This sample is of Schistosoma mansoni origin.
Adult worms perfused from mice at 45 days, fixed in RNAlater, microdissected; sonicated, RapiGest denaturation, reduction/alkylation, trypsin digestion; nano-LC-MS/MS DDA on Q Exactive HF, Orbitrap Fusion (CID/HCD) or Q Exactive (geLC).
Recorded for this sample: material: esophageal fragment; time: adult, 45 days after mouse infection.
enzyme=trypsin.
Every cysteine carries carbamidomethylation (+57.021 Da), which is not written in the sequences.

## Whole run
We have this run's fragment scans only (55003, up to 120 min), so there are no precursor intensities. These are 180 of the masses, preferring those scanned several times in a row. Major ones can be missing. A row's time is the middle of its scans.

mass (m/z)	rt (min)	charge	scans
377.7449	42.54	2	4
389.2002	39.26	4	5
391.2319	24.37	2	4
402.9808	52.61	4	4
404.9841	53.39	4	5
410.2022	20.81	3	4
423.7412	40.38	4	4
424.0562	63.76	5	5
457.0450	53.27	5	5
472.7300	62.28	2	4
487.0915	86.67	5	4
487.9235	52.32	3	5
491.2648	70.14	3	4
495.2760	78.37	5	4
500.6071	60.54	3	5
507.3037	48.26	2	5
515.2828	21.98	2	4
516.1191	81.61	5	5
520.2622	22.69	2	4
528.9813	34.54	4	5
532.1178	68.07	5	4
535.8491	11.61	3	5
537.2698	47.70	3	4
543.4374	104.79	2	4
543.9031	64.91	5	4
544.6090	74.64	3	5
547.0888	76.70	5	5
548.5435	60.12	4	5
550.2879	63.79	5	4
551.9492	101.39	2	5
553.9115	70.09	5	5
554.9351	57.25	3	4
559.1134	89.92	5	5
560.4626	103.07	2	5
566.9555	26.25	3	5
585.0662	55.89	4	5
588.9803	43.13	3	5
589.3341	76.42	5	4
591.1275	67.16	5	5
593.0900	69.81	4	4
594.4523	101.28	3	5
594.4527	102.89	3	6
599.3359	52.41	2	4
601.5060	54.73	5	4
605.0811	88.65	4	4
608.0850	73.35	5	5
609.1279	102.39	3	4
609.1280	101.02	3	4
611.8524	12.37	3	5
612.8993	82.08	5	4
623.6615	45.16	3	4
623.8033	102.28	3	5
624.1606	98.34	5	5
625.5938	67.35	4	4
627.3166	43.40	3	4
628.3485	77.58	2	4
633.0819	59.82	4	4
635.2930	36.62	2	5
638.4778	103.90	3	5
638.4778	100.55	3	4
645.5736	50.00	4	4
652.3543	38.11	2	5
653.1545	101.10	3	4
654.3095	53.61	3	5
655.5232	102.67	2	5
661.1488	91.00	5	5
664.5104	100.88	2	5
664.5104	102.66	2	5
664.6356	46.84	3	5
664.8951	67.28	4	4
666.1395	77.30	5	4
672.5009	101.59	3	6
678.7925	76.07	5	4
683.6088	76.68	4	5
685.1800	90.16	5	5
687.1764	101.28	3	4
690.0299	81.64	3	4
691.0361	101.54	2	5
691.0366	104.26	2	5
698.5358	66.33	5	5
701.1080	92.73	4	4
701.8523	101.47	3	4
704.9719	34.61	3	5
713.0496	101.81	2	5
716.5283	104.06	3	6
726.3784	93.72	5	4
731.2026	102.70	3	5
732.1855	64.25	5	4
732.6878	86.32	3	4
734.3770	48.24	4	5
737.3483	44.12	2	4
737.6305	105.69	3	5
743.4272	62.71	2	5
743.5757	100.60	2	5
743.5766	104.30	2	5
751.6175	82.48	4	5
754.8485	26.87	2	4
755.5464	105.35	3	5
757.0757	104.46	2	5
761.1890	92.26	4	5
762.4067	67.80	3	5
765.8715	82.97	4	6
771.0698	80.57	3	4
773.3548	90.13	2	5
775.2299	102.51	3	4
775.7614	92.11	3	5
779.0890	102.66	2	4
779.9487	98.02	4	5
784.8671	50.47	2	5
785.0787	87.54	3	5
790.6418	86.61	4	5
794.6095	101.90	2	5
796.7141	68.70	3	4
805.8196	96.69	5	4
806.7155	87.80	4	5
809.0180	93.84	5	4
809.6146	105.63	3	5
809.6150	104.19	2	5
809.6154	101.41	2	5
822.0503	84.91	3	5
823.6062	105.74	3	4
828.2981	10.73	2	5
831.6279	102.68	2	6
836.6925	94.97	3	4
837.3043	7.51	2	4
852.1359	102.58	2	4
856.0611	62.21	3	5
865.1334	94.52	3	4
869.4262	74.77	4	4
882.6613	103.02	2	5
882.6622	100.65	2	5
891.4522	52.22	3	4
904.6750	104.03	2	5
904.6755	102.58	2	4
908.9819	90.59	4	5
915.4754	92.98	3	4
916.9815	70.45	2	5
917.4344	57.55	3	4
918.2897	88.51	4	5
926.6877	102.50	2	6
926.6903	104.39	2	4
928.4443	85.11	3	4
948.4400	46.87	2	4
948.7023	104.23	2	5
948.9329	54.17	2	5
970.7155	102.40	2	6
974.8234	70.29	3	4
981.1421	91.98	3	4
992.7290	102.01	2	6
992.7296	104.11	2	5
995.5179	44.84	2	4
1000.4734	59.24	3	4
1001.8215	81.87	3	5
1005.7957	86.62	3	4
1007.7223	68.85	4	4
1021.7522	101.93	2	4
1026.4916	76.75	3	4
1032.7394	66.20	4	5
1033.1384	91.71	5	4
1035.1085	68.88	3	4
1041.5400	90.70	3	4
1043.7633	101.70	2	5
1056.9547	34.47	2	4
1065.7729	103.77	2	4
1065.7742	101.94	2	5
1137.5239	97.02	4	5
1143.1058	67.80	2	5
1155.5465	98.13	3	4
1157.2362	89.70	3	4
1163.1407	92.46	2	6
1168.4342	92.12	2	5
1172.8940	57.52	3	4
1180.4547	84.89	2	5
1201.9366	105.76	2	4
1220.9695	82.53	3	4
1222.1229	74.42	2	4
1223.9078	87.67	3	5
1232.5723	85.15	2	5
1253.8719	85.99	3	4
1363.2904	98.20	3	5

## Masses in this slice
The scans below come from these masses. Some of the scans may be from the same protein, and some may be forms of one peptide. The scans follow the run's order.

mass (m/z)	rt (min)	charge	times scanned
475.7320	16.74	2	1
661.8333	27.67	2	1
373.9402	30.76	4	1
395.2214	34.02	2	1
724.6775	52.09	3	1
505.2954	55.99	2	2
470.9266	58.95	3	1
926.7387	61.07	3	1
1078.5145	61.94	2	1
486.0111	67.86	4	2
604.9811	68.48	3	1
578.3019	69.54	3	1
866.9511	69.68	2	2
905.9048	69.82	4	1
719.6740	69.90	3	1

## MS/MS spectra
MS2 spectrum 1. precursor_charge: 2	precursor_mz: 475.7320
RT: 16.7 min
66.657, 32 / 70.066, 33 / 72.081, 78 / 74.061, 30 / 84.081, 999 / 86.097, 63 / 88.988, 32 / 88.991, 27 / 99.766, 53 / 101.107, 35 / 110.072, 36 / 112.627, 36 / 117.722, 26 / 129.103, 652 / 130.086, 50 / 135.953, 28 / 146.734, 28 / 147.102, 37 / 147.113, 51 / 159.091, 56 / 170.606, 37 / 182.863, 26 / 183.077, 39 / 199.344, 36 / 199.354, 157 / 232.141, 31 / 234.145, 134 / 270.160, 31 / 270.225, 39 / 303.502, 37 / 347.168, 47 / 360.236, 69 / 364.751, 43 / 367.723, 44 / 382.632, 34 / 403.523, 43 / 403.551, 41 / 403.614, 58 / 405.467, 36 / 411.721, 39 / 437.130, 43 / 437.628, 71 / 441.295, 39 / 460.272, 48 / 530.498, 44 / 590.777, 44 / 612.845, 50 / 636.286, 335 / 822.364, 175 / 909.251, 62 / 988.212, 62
Potential peptides:
  KWGTDESK - 98%
Source protein: Annexin (G4VI62)
Matched peaks:
74.06	immonium T
84.08	immonium K-NH3
101.11	a1
129.10	y1-H2O
130.09	y1-NH3
147.11	y1
159.09	immonium W
234.15	y2
636.29	y6
822.36	y7

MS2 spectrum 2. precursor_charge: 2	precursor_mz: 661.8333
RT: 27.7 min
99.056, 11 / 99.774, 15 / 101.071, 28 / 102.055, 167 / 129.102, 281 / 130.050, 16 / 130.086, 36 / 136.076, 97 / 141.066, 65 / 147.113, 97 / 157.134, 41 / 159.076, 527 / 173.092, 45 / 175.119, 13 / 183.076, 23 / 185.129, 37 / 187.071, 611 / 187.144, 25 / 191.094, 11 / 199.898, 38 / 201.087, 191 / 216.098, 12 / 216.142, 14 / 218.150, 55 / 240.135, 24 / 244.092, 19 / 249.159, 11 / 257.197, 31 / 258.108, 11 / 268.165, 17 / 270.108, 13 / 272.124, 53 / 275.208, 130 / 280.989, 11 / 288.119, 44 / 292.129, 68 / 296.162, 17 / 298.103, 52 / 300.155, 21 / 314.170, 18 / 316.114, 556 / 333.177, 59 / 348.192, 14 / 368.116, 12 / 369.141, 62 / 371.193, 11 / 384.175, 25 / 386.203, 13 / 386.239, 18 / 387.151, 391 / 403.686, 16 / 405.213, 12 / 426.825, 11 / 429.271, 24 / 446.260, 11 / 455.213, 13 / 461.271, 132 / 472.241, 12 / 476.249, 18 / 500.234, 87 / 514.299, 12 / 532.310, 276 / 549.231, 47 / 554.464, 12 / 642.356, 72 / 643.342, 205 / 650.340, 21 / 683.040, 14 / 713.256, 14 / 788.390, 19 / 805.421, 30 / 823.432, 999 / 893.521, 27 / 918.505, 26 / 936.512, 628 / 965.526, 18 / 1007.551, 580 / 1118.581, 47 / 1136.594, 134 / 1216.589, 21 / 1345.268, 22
Potential peptides:
  DAEALYQAGEKK - 99%
Source protein: Annexin (G4VI62)
Matched peaks:
101.07	immonium Q
102.06	immonium E
129.10	y1-H2O
130.09	y1-NH3
136.08	immonium Y
147.11	y1
157.13	internal-AL-CO
159.08	a2
173.09	internal-AE-CO
183.08	internal-AE-H2O
185.13	internal-AL
187.07	b2
201.09	internal-AE
257.20	y2-H2O
258.11	internal-AGE
272.12	internal-AEA
275.21	y2
288.12	a3
292.13	internal-YQ
296.16	internal-EAL-H2O
298.10	b3-H2O
314.17	internal-EAL
316.11	b3
348.19	internal-ALY
369.14	b4-H2O
386.20	internal-AGEK
386.24	y3-H2O
387.15	b4
405.21	internal-LYQ
461.27	y4
472.24	a5
476.25	internal-ALYQ
500.23	b5
514.30	y5-H2O
532.31	y5
642.36	y6-H2O
643.34	y6-NH3
805.42	y7-H2O
823.43	y7
918.51	y8-H2O
936.51	y8
1007.55	y9
1118.58	y10-H2O
1136.59	y10

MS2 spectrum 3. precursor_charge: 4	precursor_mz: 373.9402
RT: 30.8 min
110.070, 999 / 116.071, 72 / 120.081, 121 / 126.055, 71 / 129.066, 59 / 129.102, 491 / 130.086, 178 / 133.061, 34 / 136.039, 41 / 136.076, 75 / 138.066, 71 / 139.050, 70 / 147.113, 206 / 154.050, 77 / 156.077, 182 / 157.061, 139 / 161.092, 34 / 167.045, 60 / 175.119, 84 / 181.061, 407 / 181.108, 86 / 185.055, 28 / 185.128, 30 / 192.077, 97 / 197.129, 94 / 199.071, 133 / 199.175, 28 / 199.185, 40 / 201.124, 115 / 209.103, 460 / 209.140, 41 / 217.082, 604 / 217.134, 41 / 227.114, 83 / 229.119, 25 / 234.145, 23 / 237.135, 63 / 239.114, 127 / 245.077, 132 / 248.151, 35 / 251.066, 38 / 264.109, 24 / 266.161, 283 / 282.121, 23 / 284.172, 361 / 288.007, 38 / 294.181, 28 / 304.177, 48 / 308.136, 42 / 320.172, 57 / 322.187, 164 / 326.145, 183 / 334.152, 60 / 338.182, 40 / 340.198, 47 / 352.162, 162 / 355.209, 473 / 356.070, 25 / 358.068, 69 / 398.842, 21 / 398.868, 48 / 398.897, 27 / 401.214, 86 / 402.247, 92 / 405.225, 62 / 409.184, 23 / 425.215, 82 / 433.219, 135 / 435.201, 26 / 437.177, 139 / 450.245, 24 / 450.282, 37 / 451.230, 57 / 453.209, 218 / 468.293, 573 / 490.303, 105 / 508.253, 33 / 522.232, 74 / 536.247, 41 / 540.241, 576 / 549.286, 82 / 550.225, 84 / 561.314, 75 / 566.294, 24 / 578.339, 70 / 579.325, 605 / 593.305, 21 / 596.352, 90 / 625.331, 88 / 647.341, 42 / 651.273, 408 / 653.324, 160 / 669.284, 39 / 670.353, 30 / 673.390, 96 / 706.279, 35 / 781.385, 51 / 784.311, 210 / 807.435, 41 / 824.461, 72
Potential peptides:
  DESTHVDLQLAHK - 99%
Source protein: Annexin (G4VI62)
Matched peaks:
110.07	immonium H
129.10	y1-H2O
130.09	y1-NH3
147.11	y1
181.11	internal-AH-CO
185.13	internal-LA
201.12	internal-DL-CO
209.10	internal-AH
209.14	internal-HV-CO
217.08	a2
229.12	internal-DL
237.14	internal-HV
239.11	internal-TH
245.08	b2
266.16	y2-H2O
284.17	y2
308.14	internal-STH-H2O
322.19	internal-LAH
326.15	internal-STH
338.18	y3-NH3
352.16	internal-HVD
355.21	y3
425.22	internal-STHV
450.25	internal-QLAH
450.28	y4-H2O
453.21	internal-THVD
468.29	y4
579.33	y5-NH3
596.35	y5
651.27	b6-H2O
669.28	b6
784.31	b7
807.44	y7-NH3
824.46	y7

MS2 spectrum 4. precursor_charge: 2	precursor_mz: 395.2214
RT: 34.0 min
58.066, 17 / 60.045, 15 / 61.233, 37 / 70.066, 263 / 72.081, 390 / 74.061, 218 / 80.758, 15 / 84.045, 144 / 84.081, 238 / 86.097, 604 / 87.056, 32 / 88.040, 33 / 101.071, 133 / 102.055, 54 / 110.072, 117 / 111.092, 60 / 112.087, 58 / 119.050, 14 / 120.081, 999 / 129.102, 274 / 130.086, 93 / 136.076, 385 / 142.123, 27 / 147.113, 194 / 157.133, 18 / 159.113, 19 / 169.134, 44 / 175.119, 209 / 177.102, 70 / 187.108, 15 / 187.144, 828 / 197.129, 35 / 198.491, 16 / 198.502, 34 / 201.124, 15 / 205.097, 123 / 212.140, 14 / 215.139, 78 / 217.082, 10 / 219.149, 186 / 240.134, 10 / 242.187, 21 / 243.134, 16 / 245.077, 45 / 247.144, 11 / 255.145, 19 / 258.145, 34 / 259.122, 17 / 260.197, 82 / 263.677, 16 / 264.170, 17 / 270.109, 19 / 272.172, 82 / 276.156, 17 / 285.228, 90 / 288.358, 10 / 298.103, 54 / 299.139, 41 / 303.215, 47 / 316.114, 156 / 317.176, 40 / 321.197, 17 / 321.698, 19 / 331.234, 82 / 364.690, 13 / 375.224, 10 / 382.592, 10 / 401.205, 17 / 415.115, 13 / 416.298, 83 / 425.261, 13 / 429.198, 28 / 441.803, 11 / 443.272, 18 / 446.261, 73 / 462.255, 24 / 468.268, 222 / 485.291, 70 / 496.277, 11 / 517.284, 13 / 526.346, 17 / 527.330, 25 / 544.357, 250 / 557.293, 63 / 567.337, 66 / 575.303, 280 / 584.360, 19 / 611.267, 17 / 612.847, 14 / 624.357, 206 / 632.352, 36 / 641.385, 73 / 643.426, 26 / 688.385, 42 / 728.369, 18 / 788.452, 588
Potential peptides:
  TLEDALK - 99%
Source protein: Annexin (G4VI62)
Matched peaks:
74.06	a1
84.05	immonium E-H2O
84.08	immonium K-NH3
86.10	immonium L/I
88.04	immonium D
102.06	immonium E
129.10	y1-H2O
130.09	y1-NH3
147.11	y1
187.14	a2
197.13	b2-H2O
215.14	b2
242.19	y2-H2O
260.20	y2
298.10	internal-EDA-H2O
316.11	internal-EDA
331.23	y3
429.20	internal-LEDA
446.26	y4
557.29	y5-H2O
575.30	y5
688.39	y6

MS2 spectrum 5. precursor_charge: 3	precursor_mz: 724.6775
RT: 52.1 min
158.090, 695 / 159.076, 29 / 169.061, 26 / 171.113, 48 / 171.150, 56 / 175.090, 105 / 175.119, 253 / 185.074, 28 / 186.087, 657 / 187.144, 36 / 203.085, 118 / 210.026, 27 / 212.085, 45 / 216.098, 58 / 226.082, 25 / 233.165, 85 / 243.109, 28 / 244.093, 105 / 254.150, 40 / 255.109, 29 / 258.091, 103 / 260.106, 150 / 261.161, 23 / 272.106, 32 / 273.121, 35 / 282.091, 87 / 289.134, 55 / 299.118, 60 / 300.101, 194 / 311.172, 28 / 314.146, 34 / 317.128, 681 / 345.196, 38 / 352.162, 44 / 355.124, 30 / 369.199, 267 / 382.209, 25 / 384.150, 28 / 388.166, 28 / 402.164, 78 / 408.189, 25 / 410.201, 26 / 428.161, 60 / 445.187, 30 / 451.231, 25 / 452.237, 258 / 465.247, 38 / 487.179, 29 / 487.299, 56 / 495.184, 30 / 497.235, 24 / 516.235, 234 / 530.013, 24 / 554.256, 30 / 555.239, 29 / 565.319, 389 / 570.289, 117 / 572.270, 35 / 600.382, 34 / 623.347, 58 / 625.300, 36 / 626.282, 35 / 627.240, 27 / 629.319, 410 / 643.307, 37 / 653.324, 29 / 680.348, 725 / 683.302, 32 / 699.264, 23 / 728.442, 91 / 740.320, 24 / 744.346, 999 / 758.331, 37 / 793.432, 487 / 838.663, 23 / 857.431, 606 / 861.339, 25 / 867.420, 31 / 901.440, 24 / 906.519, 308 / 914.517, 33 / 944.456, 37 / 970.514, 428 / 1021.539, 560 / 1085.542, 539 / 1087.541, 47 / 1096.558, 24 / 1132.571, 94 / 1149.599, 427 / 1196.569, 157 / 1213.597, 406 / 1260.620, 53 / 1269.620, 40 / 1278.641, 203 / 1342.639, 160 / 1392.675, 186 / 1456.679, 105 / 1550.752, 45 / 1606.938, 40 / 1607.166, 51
Potential peptides:
  NAMAGLGTNEQDLIDIM(ox)GHR - 99%
Source protein: Annexin (G4VI62)
Matched peaks:
158.09	a2
159.08	internal-GT
169.06	b2-NH3
171.11	internal-GL
175.09	internal-AM-CO
175.12	y1
186.09	b2
203.09	internal-AM
216.10	internal-TN
226.08	internal-NE-H2O
244.09	internal-NE
255.11	internal-GTN-H2O
260.11	internal-MAG
273.12	internal-GTN
289.13	a3
299.12	b3-H2O
300.10	b3-NH3
317.13	b3
369.20	y3
388.17	b4
402.16	internal-GTNE
428.16	b5-NH3
445.19	b5
452.24	y4-CH4SO
487.18	internal-NEQD
516.24	y4
565.32	y5-CH4SO
629.32	y5
680.35	y6-CH4SO
744.35	y6
793.43	y7-CH4SO
857.43	y7
906.52	y8-CH4SO
970.51	y8
1021.54	y9-CH4SO
1085.54	y9
1149.60	y10-CH4SO
1196.57	y10-NH3
1213.60	y10
1278.64	y11-CH4SO
1342.64	y11
1456.68	y12
1550.75	y14-CH4SO

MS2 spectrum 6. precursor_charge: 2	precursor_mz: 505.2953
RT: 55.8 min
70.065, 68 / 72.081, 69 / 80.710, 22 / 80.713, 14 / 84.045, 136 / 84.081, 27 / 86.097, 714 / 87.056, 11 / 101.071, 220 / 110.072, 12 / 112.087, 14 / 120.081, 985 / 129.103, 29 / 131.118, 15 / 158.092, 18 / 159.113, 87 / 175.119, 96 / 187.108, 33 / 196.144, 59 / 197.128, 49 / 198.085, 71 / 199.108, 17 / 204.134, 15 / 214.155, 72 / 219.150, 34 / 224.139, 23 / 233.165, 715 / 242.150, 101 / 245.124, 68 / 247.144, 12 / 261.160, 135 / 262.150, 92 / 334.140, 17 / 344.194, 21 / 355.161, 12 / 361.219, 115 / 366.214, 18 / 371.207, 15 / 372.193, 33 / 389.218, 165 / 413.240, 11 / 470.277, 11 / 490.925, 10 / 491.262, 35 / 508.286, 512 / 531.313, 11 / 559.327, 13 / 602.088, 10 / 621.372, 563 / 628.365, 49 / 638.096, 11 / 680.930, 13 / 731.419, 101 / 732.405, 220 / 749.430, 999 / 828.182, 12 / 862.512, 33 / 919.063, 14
Potential peptides:
  FIQIFVSR - 99%
Source protein: Annexin (G4VI62)
Matched peaks:
72.08	immonium V
84.05	immonium Q-NH3
86.10	immonium L/I
101.07	immonium Q
112.09	immonium R-NH3
120.08	immonium F
158.09	y1-NH3
159.11	internal-VS-CO
175.12	y1
187.11	internal-VS
214.16	internal-IQ-CO
219.15	internal-FV-CO
233.17	a2
242.15	internal-IQ
245.12	y2-NH3
247.14	internal-FV
261.16	b2
262.15	y2
344.19	y3-NH3
361.22	y3
366.21	y6-H2O 2+
371.21	b3-H2O
372.19	b3-NH3
389.22	b3
491.26	y4-NH3
508.29	y4
621.37	y5
732.41	y6-NH3
749.43	y6
862.51	y7

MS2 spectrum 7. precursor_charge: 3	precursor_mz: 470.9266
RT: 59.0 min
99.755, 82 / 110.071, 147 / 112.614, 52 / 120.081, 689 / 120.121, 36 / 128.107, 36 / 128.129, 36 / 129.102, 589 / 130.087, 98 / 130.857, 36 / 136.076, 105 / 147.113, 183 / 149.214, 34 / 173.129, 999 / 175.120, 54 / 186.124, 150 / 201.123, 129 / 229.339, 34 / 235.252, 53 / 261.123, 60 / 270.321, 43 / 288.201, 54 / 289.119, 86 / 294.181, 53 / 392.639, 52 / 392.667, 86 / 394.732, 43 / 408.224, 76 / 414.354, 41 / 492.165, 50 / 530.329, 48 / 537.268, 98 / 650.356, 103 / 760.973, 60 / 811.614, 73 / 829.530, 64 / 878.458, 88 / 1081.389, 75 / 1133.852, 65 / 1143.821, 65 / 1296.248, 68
Potential peptides:
  SLFGKDLIENFK - 99%
Source protein: Annexin (G4VI62)
Matched peaks:
120.08	immonium F
129.10	y1-H2O
130.09	y1-NH3
147.11	y1
173.13	a2
186.12	internal-GK
201.12	b2
294.18	y2
408.22	y3
537.27	y4
650.36	y5
878.46	y7

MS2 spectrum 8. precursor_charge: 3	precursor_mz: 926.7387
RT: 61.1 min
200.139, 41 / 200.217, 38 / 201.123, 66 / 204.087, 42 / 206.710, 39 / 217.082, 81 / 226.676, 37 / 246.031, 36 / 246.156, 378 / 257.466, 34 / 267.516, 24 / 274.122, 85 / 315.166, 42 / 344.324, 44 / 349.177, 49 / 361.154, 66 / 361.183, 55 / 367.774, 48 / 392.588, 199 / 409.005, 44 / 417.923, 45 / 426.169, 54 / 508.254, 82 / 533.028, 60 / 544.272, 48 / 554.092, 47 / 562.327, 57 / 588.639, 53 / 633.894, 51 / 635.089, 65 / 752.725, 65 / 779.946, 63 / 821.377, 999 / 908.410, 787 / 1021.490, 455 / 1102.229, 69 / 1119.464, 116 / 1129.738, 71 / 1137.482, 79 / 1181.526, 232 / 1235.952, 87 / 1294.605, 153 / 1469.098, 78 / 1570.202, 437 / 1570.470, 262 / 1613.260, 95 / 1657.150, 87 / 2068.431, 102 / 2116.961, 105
Potential peptides:
  SELSGHFYDTM(ox)EALCLSPSEFDAR - 90%
Source protein: Annexin (G4VI62)
Matched peaks:
201.12	internal-LS
217.08	b2
246.16	y2
274.12	internal-LC
361.15	internal-CLS
361.18	y3
426.17	internal-FYD
508.25	y4
821.38	y7
908.41	y8
1021.49	y9
1119.46	b10-H2O
1137.48	b10
1181.53	y10
1294.61	y11

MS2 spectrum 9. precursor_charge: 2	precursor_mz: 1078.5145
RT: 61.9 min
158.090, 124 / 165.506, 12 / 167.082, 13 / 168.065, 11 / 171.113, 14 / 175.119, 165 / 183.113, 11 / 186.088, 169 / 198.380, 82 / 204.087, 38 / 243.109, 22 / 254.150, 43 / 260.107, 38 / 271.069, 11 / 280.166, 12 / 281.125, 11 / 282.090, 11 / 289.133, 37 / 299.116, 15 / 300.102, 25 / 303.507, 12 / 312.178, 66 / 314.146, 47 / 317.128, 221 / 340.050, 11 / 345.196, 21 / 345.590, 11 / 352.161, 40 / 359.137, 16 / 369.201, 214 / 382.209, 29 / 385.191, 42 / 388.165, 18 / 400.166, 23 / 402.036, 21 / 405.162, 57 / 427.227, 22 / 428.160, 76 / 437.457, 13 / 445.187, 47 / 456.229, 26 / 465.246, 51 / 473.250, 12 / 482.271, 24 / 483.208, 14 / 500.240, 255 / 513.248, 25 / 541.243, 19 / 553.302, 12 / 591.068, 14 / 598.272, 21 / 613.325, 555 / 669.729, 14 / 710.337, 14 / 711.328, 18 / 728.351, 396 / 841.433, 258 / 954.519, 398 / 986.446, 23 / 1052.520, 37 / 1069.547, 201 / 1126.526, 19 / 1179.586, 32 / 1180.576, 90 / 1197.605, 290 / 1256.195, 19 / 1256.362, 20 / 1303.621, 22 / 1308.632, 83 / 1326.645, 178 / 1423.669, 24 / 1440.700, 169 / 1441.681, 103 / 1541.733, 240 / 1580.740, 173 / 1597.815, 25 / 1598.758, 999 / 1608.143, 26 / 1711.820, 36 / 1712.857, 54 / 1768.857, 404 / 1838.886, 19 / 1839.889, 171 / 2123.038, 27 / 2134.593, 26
Relative to scan 5, this peptide measures about 16.00 Da lighter. Shared peaks include scan 5's b2, b3, b4, b5, y1 and y3. Shifted by that mass: scan 5's y4 to 500.24, y5 to 613.33, y6 to 728.35, y7 to 841.43, y8 to 954.52.
Potential peptides:
  NAMAGLGTNEQDLIDIMGHR - 99%
Source protein: Annexin (G4VI62)
Matched peaks:
158.09	a2
171.11	internal-GL
175.12	y1
186.09	b2
260.11	internal-MAG
289.13	a3
299.12	b3-H2O
300.10	b3-NH3
312.18	y2
317.13	b3
369.20	y3
388.17	b4
428.16	b5-NH3
445.19	b5
483.21	y4-NH3
500.24	y4
541.24	b6-NH3
598.27	b7-NH3
613.33	y5
710.34	y6-H2O
711.33	y6-NH3
728.35	y6
841.43	y7
954.52	y8
1052.52	y9-NH3
1069.55	y9
1179.59	y10-H2O
1180.58	y10-NH3
1197.61	y10
1308.63	y11-H2O
1326.65	y11
1423.67	y12-NH3
1440.70	y12
1541.73	y13
1580.74	y14-H2O
1598.76	y14
1768.86	y16
1839.89	y17

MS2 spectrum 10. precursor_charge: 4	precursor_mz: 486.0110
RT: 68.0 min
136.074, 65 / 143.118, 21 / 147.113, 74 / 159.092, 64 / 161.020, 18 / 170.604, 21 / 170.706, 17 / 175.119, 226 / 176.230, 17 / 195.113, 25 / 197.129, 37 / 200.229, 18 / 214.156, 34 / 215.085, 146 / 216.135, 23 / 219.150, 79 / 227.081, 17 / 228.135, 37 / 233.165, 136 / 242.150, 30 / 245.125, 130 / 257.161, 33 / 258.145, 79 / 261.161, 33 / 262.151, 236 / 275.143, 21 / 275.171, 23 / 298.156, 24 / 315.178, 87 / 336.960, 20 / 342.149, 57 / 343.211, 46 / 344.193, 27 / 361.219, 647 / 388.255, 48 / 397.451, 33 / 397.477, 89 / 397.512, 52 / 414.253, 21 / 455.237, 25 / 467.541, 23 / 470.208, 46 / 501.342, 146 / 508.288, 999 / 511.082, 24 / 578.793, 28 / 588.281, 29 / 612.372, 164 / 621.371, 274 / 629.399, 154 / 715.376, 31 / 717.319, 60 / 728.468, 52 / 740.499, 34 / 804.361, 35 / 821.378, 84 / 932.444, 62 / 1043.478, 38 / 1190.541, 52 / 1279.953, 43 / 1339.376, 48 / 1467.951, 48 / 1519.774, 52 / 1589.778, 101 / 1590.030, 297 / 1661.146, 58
Relative to scan 6, the neutral mass is about 931.44 Da heavier. Shared peaks include scan 6's y1, y2, y3, y4 and y5.
Potential peptides:
  KWGTDESKFIQIFVSR - 99%
Source protein: Annexin (G4VI62)
Matched peaks:
159.09	immonium W
175.12	y1
214.16	internal-IQ-CO
216.14	internal-SK
233.17	internal-FI-CO
242.15	internal-IQ
245.13	y2-NH3
261.16	internal-FI
262.15	y2
298.16	b2-NH3
315.18	b2
343.21	y3-H2O
344.19	y3-NH3
361.22	y3
455.24	b4-H2O
508.29	y4
588.28	b5
621.37	y5
717.32	b6
932.44	b8

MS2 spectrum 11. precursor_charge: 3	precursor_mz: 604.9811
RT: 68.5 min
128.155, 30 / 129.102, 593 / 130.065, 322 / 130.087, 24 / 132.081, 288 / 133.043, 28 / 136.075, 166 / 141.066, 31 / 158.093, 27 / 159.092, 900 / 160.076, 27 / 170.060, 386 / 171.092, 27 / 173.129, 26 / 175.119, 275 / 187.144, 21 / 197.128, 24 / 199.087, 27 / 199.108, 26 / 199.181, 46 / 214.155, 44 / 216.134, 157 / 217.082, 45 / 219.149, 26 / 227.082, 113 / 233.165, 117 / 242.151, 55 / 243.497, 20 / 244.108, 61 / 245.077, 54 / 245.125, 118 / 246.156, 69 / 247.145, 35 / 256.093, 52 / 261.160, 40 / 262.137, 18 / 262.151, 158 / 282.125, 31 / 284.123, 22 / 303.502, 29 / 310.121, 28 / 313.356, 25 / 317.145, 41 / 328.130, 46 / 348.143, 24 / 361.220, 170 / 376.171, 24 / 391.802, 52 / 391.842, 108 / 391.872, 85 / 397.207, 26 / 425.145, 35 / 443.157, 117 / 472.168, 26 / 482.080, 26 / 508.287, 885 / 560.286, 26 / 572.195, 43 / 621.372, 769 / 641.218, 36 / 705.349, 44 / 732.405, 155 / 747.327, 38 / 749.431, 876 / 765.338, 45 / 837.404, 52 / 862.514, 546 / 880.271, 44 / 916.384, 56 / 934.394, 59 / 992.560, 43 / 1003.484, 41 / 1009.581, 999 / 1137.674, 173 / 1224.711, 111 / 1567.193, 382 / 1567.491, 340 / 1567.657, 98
Against scan 10, the neutral mass is about 128.09 Da lighter. The peaks in common include that scan's y1, y2, y3, y4 and y5.
Potential peptides:
  WGTDESKFIQIFVSR - 99%
Source protein: Annexin (G4VI62)
Matched peaks:
158.09	y1-NH3
159.09	immonium W
175.12	y1
214.16	internal-IQ-CO
216.13	internal-SK
217.08	internal-TD
219.15	internal-FV-CO
233.17	internal-FI-CO
242.15	internal-IQ
244.11	b2
245.08	internal-DE
245.13	y2-NH3
247.15	internal-FV
261.16	internal-FI
262.15	y2
361.22	y3
508.29	y4
621.37	y5
732.41	y6-NH3
749.43	y6
862.51	y7
934.39	b8-NH3
992.56	y8-NH3
1009.58	y8
1137.67	y9
1224.71	y10

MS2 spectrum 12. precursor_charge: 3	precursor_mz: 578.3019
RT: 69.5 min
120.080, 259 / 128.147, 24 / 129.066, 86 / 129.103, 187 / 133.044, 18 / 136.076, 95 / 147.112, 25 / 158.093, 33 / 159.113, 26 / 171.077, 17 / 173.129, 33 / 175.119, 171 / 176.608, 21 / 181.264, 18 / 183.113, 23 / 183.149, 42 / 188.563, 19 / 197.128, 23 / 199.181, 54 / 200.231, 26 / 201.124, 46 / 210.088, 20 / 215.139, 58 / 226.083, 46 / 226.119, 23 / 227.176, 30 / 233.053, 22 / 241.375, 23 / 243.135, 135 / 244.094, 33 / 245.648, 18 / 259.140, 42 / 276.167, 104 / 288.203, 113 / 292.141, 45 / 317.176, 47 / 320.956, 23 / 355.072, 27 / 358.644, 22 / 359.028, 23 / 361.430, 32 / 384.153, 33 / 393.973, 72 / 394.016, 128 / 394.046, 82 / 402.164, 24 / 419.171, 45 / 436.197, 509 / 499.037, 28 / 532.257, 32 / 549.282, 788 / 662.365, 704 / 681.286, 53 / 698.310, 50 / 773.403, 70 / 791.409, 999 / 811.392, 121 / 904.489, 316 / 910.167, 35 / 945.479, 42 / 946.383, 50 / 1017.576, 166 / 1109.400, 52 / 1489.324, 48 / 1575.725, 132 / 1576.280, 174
Potential peptides:
  GAGTNESVLIEILCTR - 99%
Source protein: Annexin (G4VI62)
Matched peaks:
129.07	b2
133.04	immonium C(cam)
158.09	a3
175.12	y1
199.18	internal-LI-CO
210.09	y3-NH3 2+
215.14	internal-IE-CO
226.08	internal-NE-H2O
227.18	internal-LI
243.14	internal-IE
244.09	internal-NE
259.14	y2-NH3
276.17	y2
384.15	b5-NH3
402.16	internal-GTNE
419.17	y3-NH3
436.20	y3
532.26	y4-NH3
549.28	y4
662.37	y5
698.31	b8-H2O
773.40	y6-H2O
791.41	y6
811.39	b9-H2O
904.49	y7
1017.58	y8

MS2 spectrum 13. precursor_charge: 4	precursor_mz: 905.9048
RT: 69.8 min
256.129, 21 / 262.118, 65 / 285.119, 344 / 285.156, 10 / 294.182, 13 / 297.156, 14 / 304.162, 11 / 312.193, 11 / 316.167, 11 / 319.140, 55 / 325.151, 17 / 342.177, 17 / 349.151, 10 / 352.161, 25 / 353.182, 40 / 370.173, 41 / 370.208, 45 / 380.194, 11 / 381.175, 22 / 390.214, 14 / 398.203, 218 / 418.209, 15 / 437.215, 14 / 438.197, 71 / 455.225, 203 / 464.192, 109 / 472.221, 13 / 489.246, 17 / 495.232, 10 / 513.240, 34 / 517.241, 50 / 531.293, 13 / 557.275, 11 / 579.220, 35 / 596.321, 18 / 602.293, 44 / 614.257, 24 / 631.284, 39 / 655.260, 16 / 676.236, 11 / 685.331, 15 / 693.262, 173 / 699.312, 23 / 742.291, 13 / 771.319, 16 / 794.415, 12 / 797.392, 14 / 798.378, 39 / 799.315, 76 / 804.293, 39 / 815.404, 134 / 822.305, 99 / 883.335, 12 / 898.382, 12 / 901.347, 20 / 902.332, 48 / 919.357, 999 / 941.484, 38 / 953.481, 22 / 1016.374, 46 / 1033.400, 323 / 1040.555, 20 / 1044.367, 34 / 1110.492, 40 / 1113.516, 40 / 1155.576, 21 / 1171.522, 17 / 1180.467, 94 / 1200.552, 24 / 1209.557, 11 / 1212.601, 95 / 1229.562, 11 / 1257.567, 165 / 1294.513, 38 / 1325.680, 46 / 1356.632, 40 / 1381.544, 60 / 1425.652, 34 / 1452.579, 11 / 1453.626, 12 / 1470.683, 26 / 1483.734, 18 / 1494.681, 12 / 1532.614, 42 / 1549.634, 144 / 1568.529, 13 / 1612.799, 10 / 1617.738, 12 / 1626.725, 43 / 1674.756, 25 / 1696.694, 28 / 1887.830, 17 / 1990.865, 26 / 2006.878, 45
Potential peptides:
  (ac)-AGNLGFNVGSCGSNVHPTLFPASNFNPENDCER - 99%
Source protein: Annexin (G4VI62)
Matched peaks:
256.13	internal-PAS
262.12	internal-FN
285.12	b3
285.16	internal-GNL
294.18	internal-PTL-H2O
304.16	y2
312.19	internal-PTL
316.17	internal-FPA
319.14	internal-GFN
342.18	internal-GNLG
349.15	internal-SNF
370.17	internal-PASN
370.21	a4
380.19	b4-H2O
381.18	b4-NH3
398.20	b4
418.21	internal-GFNV
437.22	b5-H2O
438.20	b5-NH3
455.23	b5
464.19	y3
517.24	internal-PASNF
579.22	y4
602.29	b6
631.28	internal-PASNFN
676.24	y5-NH3
693.26	y5
699.31	b7-NH3
797.39	b8-H2O
798.38	b8-NH3
804.29	y6-H2O
815.40	b8
822.31	y6
901.35	y7-H2O
902.33	y7-NH3
919.36	y7
1016.37	y8-NH3
1033.40	y8
1180.47	y9
1294.51	y10
1381.54	y11
1452.58	y12
1532.61	y13-NH3
1549.63	y13
1696.69	y14
1990.87	y17-NH3

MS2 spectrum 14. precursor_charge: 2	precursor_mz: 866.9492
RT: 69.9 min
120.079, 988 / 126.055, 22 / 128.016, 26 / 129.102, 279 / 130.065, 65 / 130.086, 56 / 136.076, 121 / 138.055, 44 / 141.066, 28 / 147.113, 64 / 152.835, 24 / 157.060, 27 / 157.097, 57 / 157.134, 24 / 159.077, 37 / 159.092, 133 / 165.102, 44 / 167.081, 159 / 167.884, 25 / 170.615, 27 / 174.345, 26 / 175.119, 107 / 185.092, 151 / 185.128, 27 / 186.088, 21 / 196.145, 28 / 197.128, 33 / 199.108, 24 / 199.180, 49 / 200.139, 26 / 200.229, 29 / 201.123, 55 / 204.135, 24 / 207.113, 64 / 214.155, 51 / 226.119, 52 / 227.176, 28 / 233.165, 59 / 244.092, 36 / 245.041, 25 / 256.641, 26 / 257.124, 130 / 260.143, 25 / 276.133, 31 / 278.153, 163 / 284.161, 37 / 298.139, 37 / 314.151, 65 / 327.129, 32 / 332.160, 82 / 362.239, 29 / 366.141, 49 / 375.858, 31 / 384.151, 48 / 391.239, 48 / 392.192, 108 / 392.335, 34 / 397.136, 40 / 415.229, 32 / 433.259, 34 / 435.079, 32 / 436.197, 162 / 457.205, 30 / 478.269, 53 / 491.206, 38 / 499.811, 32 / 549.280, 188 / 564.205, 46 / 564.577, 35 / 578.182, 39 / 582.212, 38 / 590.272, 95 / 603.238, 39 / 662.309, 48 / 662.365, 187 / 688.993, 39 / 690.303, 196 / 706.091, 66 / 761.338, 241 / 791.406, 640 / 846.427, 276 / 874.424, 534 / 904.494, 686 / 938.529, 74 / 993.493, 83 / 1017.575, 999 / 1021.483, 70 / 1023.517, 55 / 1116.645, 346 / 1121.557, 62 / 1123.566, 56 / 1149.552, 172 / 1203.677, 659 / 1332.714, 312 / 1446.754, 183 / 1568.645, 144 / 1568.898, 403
The same neutral mass as scan 12, in a different charge state and at about the same time. Shared peaks include that scan's y1, y3, y4, y5, y6, y7 and y8.
Potential peptides:
  GAGTNESVLIEILCTR - 99%
Source protein: Annexin (G4VI62)
Matched peaks:
175.12	y1
186.09	b3
384.15	b5-NH3
436.20	y3
549.28	y4
662.37	y5
791.41	y6
904.49	y7
1017.58	y8
1116.65	y9
1203.68	y10
1332.71	y11
1446.75	y12
Another precursor seems to contribute: FRCPEALFQPSFLGMEASGIHETTYNSIMK (4+), giving y1 147.11, y2 278.15, y3 391.24, y4 478.27, b5 690.30, b6 761.34, b7 874.42, b9 1149.55

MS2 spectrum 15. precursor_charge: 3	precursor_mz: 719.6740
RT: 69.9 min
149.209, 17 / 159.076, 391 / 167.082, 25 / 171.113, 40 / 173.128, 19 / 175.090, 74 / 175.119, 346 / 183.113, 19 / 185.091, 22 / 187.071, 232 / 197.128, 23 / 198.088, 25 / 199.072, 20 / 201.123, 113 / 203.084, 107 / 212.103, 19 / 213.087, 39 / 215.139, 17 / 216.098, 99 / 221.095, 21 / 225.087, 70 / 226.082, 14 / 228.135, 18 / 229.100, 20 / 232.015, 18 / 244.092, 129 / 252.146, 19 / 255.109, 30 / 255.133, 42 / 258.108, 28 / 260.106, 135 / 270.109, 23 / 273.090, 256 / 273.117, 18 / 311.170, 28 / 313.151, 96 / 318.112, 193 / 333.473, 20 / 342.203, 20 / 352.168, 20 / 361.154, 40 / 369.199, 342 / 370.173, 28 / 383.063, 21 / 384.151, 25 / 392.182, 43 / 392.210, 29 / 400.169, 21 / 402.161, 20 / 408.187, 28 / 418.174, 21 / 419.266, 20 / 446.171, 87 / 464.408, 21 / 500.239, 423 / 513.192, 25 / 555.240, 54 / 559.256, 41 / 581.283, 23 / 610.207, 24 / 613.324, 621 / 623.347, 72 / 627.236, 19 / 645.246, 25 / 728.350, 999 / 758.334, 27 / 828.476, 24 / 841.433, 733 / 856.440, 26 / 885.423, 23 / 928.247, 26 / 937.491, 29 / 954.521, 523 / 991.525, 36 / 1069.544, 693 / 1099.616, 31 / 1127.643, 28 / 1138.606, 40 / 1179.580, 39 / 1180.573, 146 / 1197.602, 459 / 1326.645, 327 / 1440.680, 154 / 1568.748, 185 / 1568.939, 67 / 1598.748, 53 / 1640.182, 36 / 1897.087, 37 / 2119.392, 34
Compared with scan 9, this peptide measures about 0.99 Da heavier. The peaks in common include scan 9's y6, y7, y8, y9, y10, y11, y12 and y14. Shifted by that mass: scan 9's b2 to 187.07, b3 to 318.11, b5 to 446.17.
Potential peptides:
  N(deam)AMAGLGTNEQDLIDIMGHR - 98%
Source protein: Annexin (G4VI62)
Matched peaks:
159.08	a2
171.11	internal-GL
175.09	internal-AM-CO
175.12	y1
187.07	b2
198.09	internal-TN-H2O
203.08	internal-AM
216.10	internal-TN
226.08	internal-NE-H2O
228.14	internal-GLG
244.09	internal-NE
255.11	internal-GTN-H2O
258.11	internal-EQ
260.11	internal-MAG
273.12	internal-GTN
318.11	b3
342.20	internal-DLI
369.20	y3
402.16	internal-GTNE
418.17	a5
446.17	b5
500.24	y4
559.26	b6
613.32	y5
728.35	y6
841.43	y7
937.49	y8-NH3
954.52	y8
1069.54	y9
1180.57	y10-NH3
1197.60	y10
1326.65	y11
1440.68	y12
1598.75	y14

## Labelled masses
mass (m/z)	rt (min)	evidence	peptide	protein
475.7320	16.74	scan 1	KWGTDESK	Annexin (G4VI62)
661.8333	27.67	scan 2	DAEALYQAGEKK	Annexin (G4VI62)
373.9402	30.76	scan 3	DESTHVDLQLAHK	Annexin (G4VI62)
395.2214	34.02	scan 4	TLEDALK	Annexin (G4VI62)
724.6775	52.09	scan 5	NAMAGLGTNEQDLIDIM(ox)GHR	Annexin (G4VI62)
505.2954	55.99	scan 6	FIQIFVSR	Annexin (G4VI62)
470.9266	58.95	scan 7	SLFGKDLIENFK	Annexin (G4VI62)
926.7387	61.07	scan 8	SELSGHFYDTM(ox)EALCLSPSEFDAR	Annexin (G4VI62)
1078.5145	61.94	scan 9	NAMAGLGTNEQDLIDIMGHR	Annexin (G4VI62)
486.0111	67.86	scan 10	KWGTDESKFIQIFVSR	Annexin (G4VI62)
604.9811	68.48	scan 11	WGTDESKFIQIFVSR	Annexin (G4VI62)
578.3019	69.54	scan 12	GAGTNESVLIEILCTR	Annexin (G4VI62)
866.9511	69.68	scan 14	GAGTNESVLIEILCTR	Annexin (G4VI62)
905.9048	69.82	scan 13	(ac)-AGNLGFNVGSCGSNVHPTLFPASNFNPENDCER	Annexin (G4VI62)
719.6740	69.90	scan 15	N(deam)AMAGLGTNEQDLIDIMGHR	Annexin (G4VI62)

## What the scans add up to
- Scans 1, 2, 3, 4, 5, 6, 7, 8, 9, 10, 11, 12, 13, 14 and 15: 12 peptides of Annexin (G4VI62). These scans cover residues 2-34, 37-56, 70-105, 113-128, 173-212 and 231-237 of its 331 residues.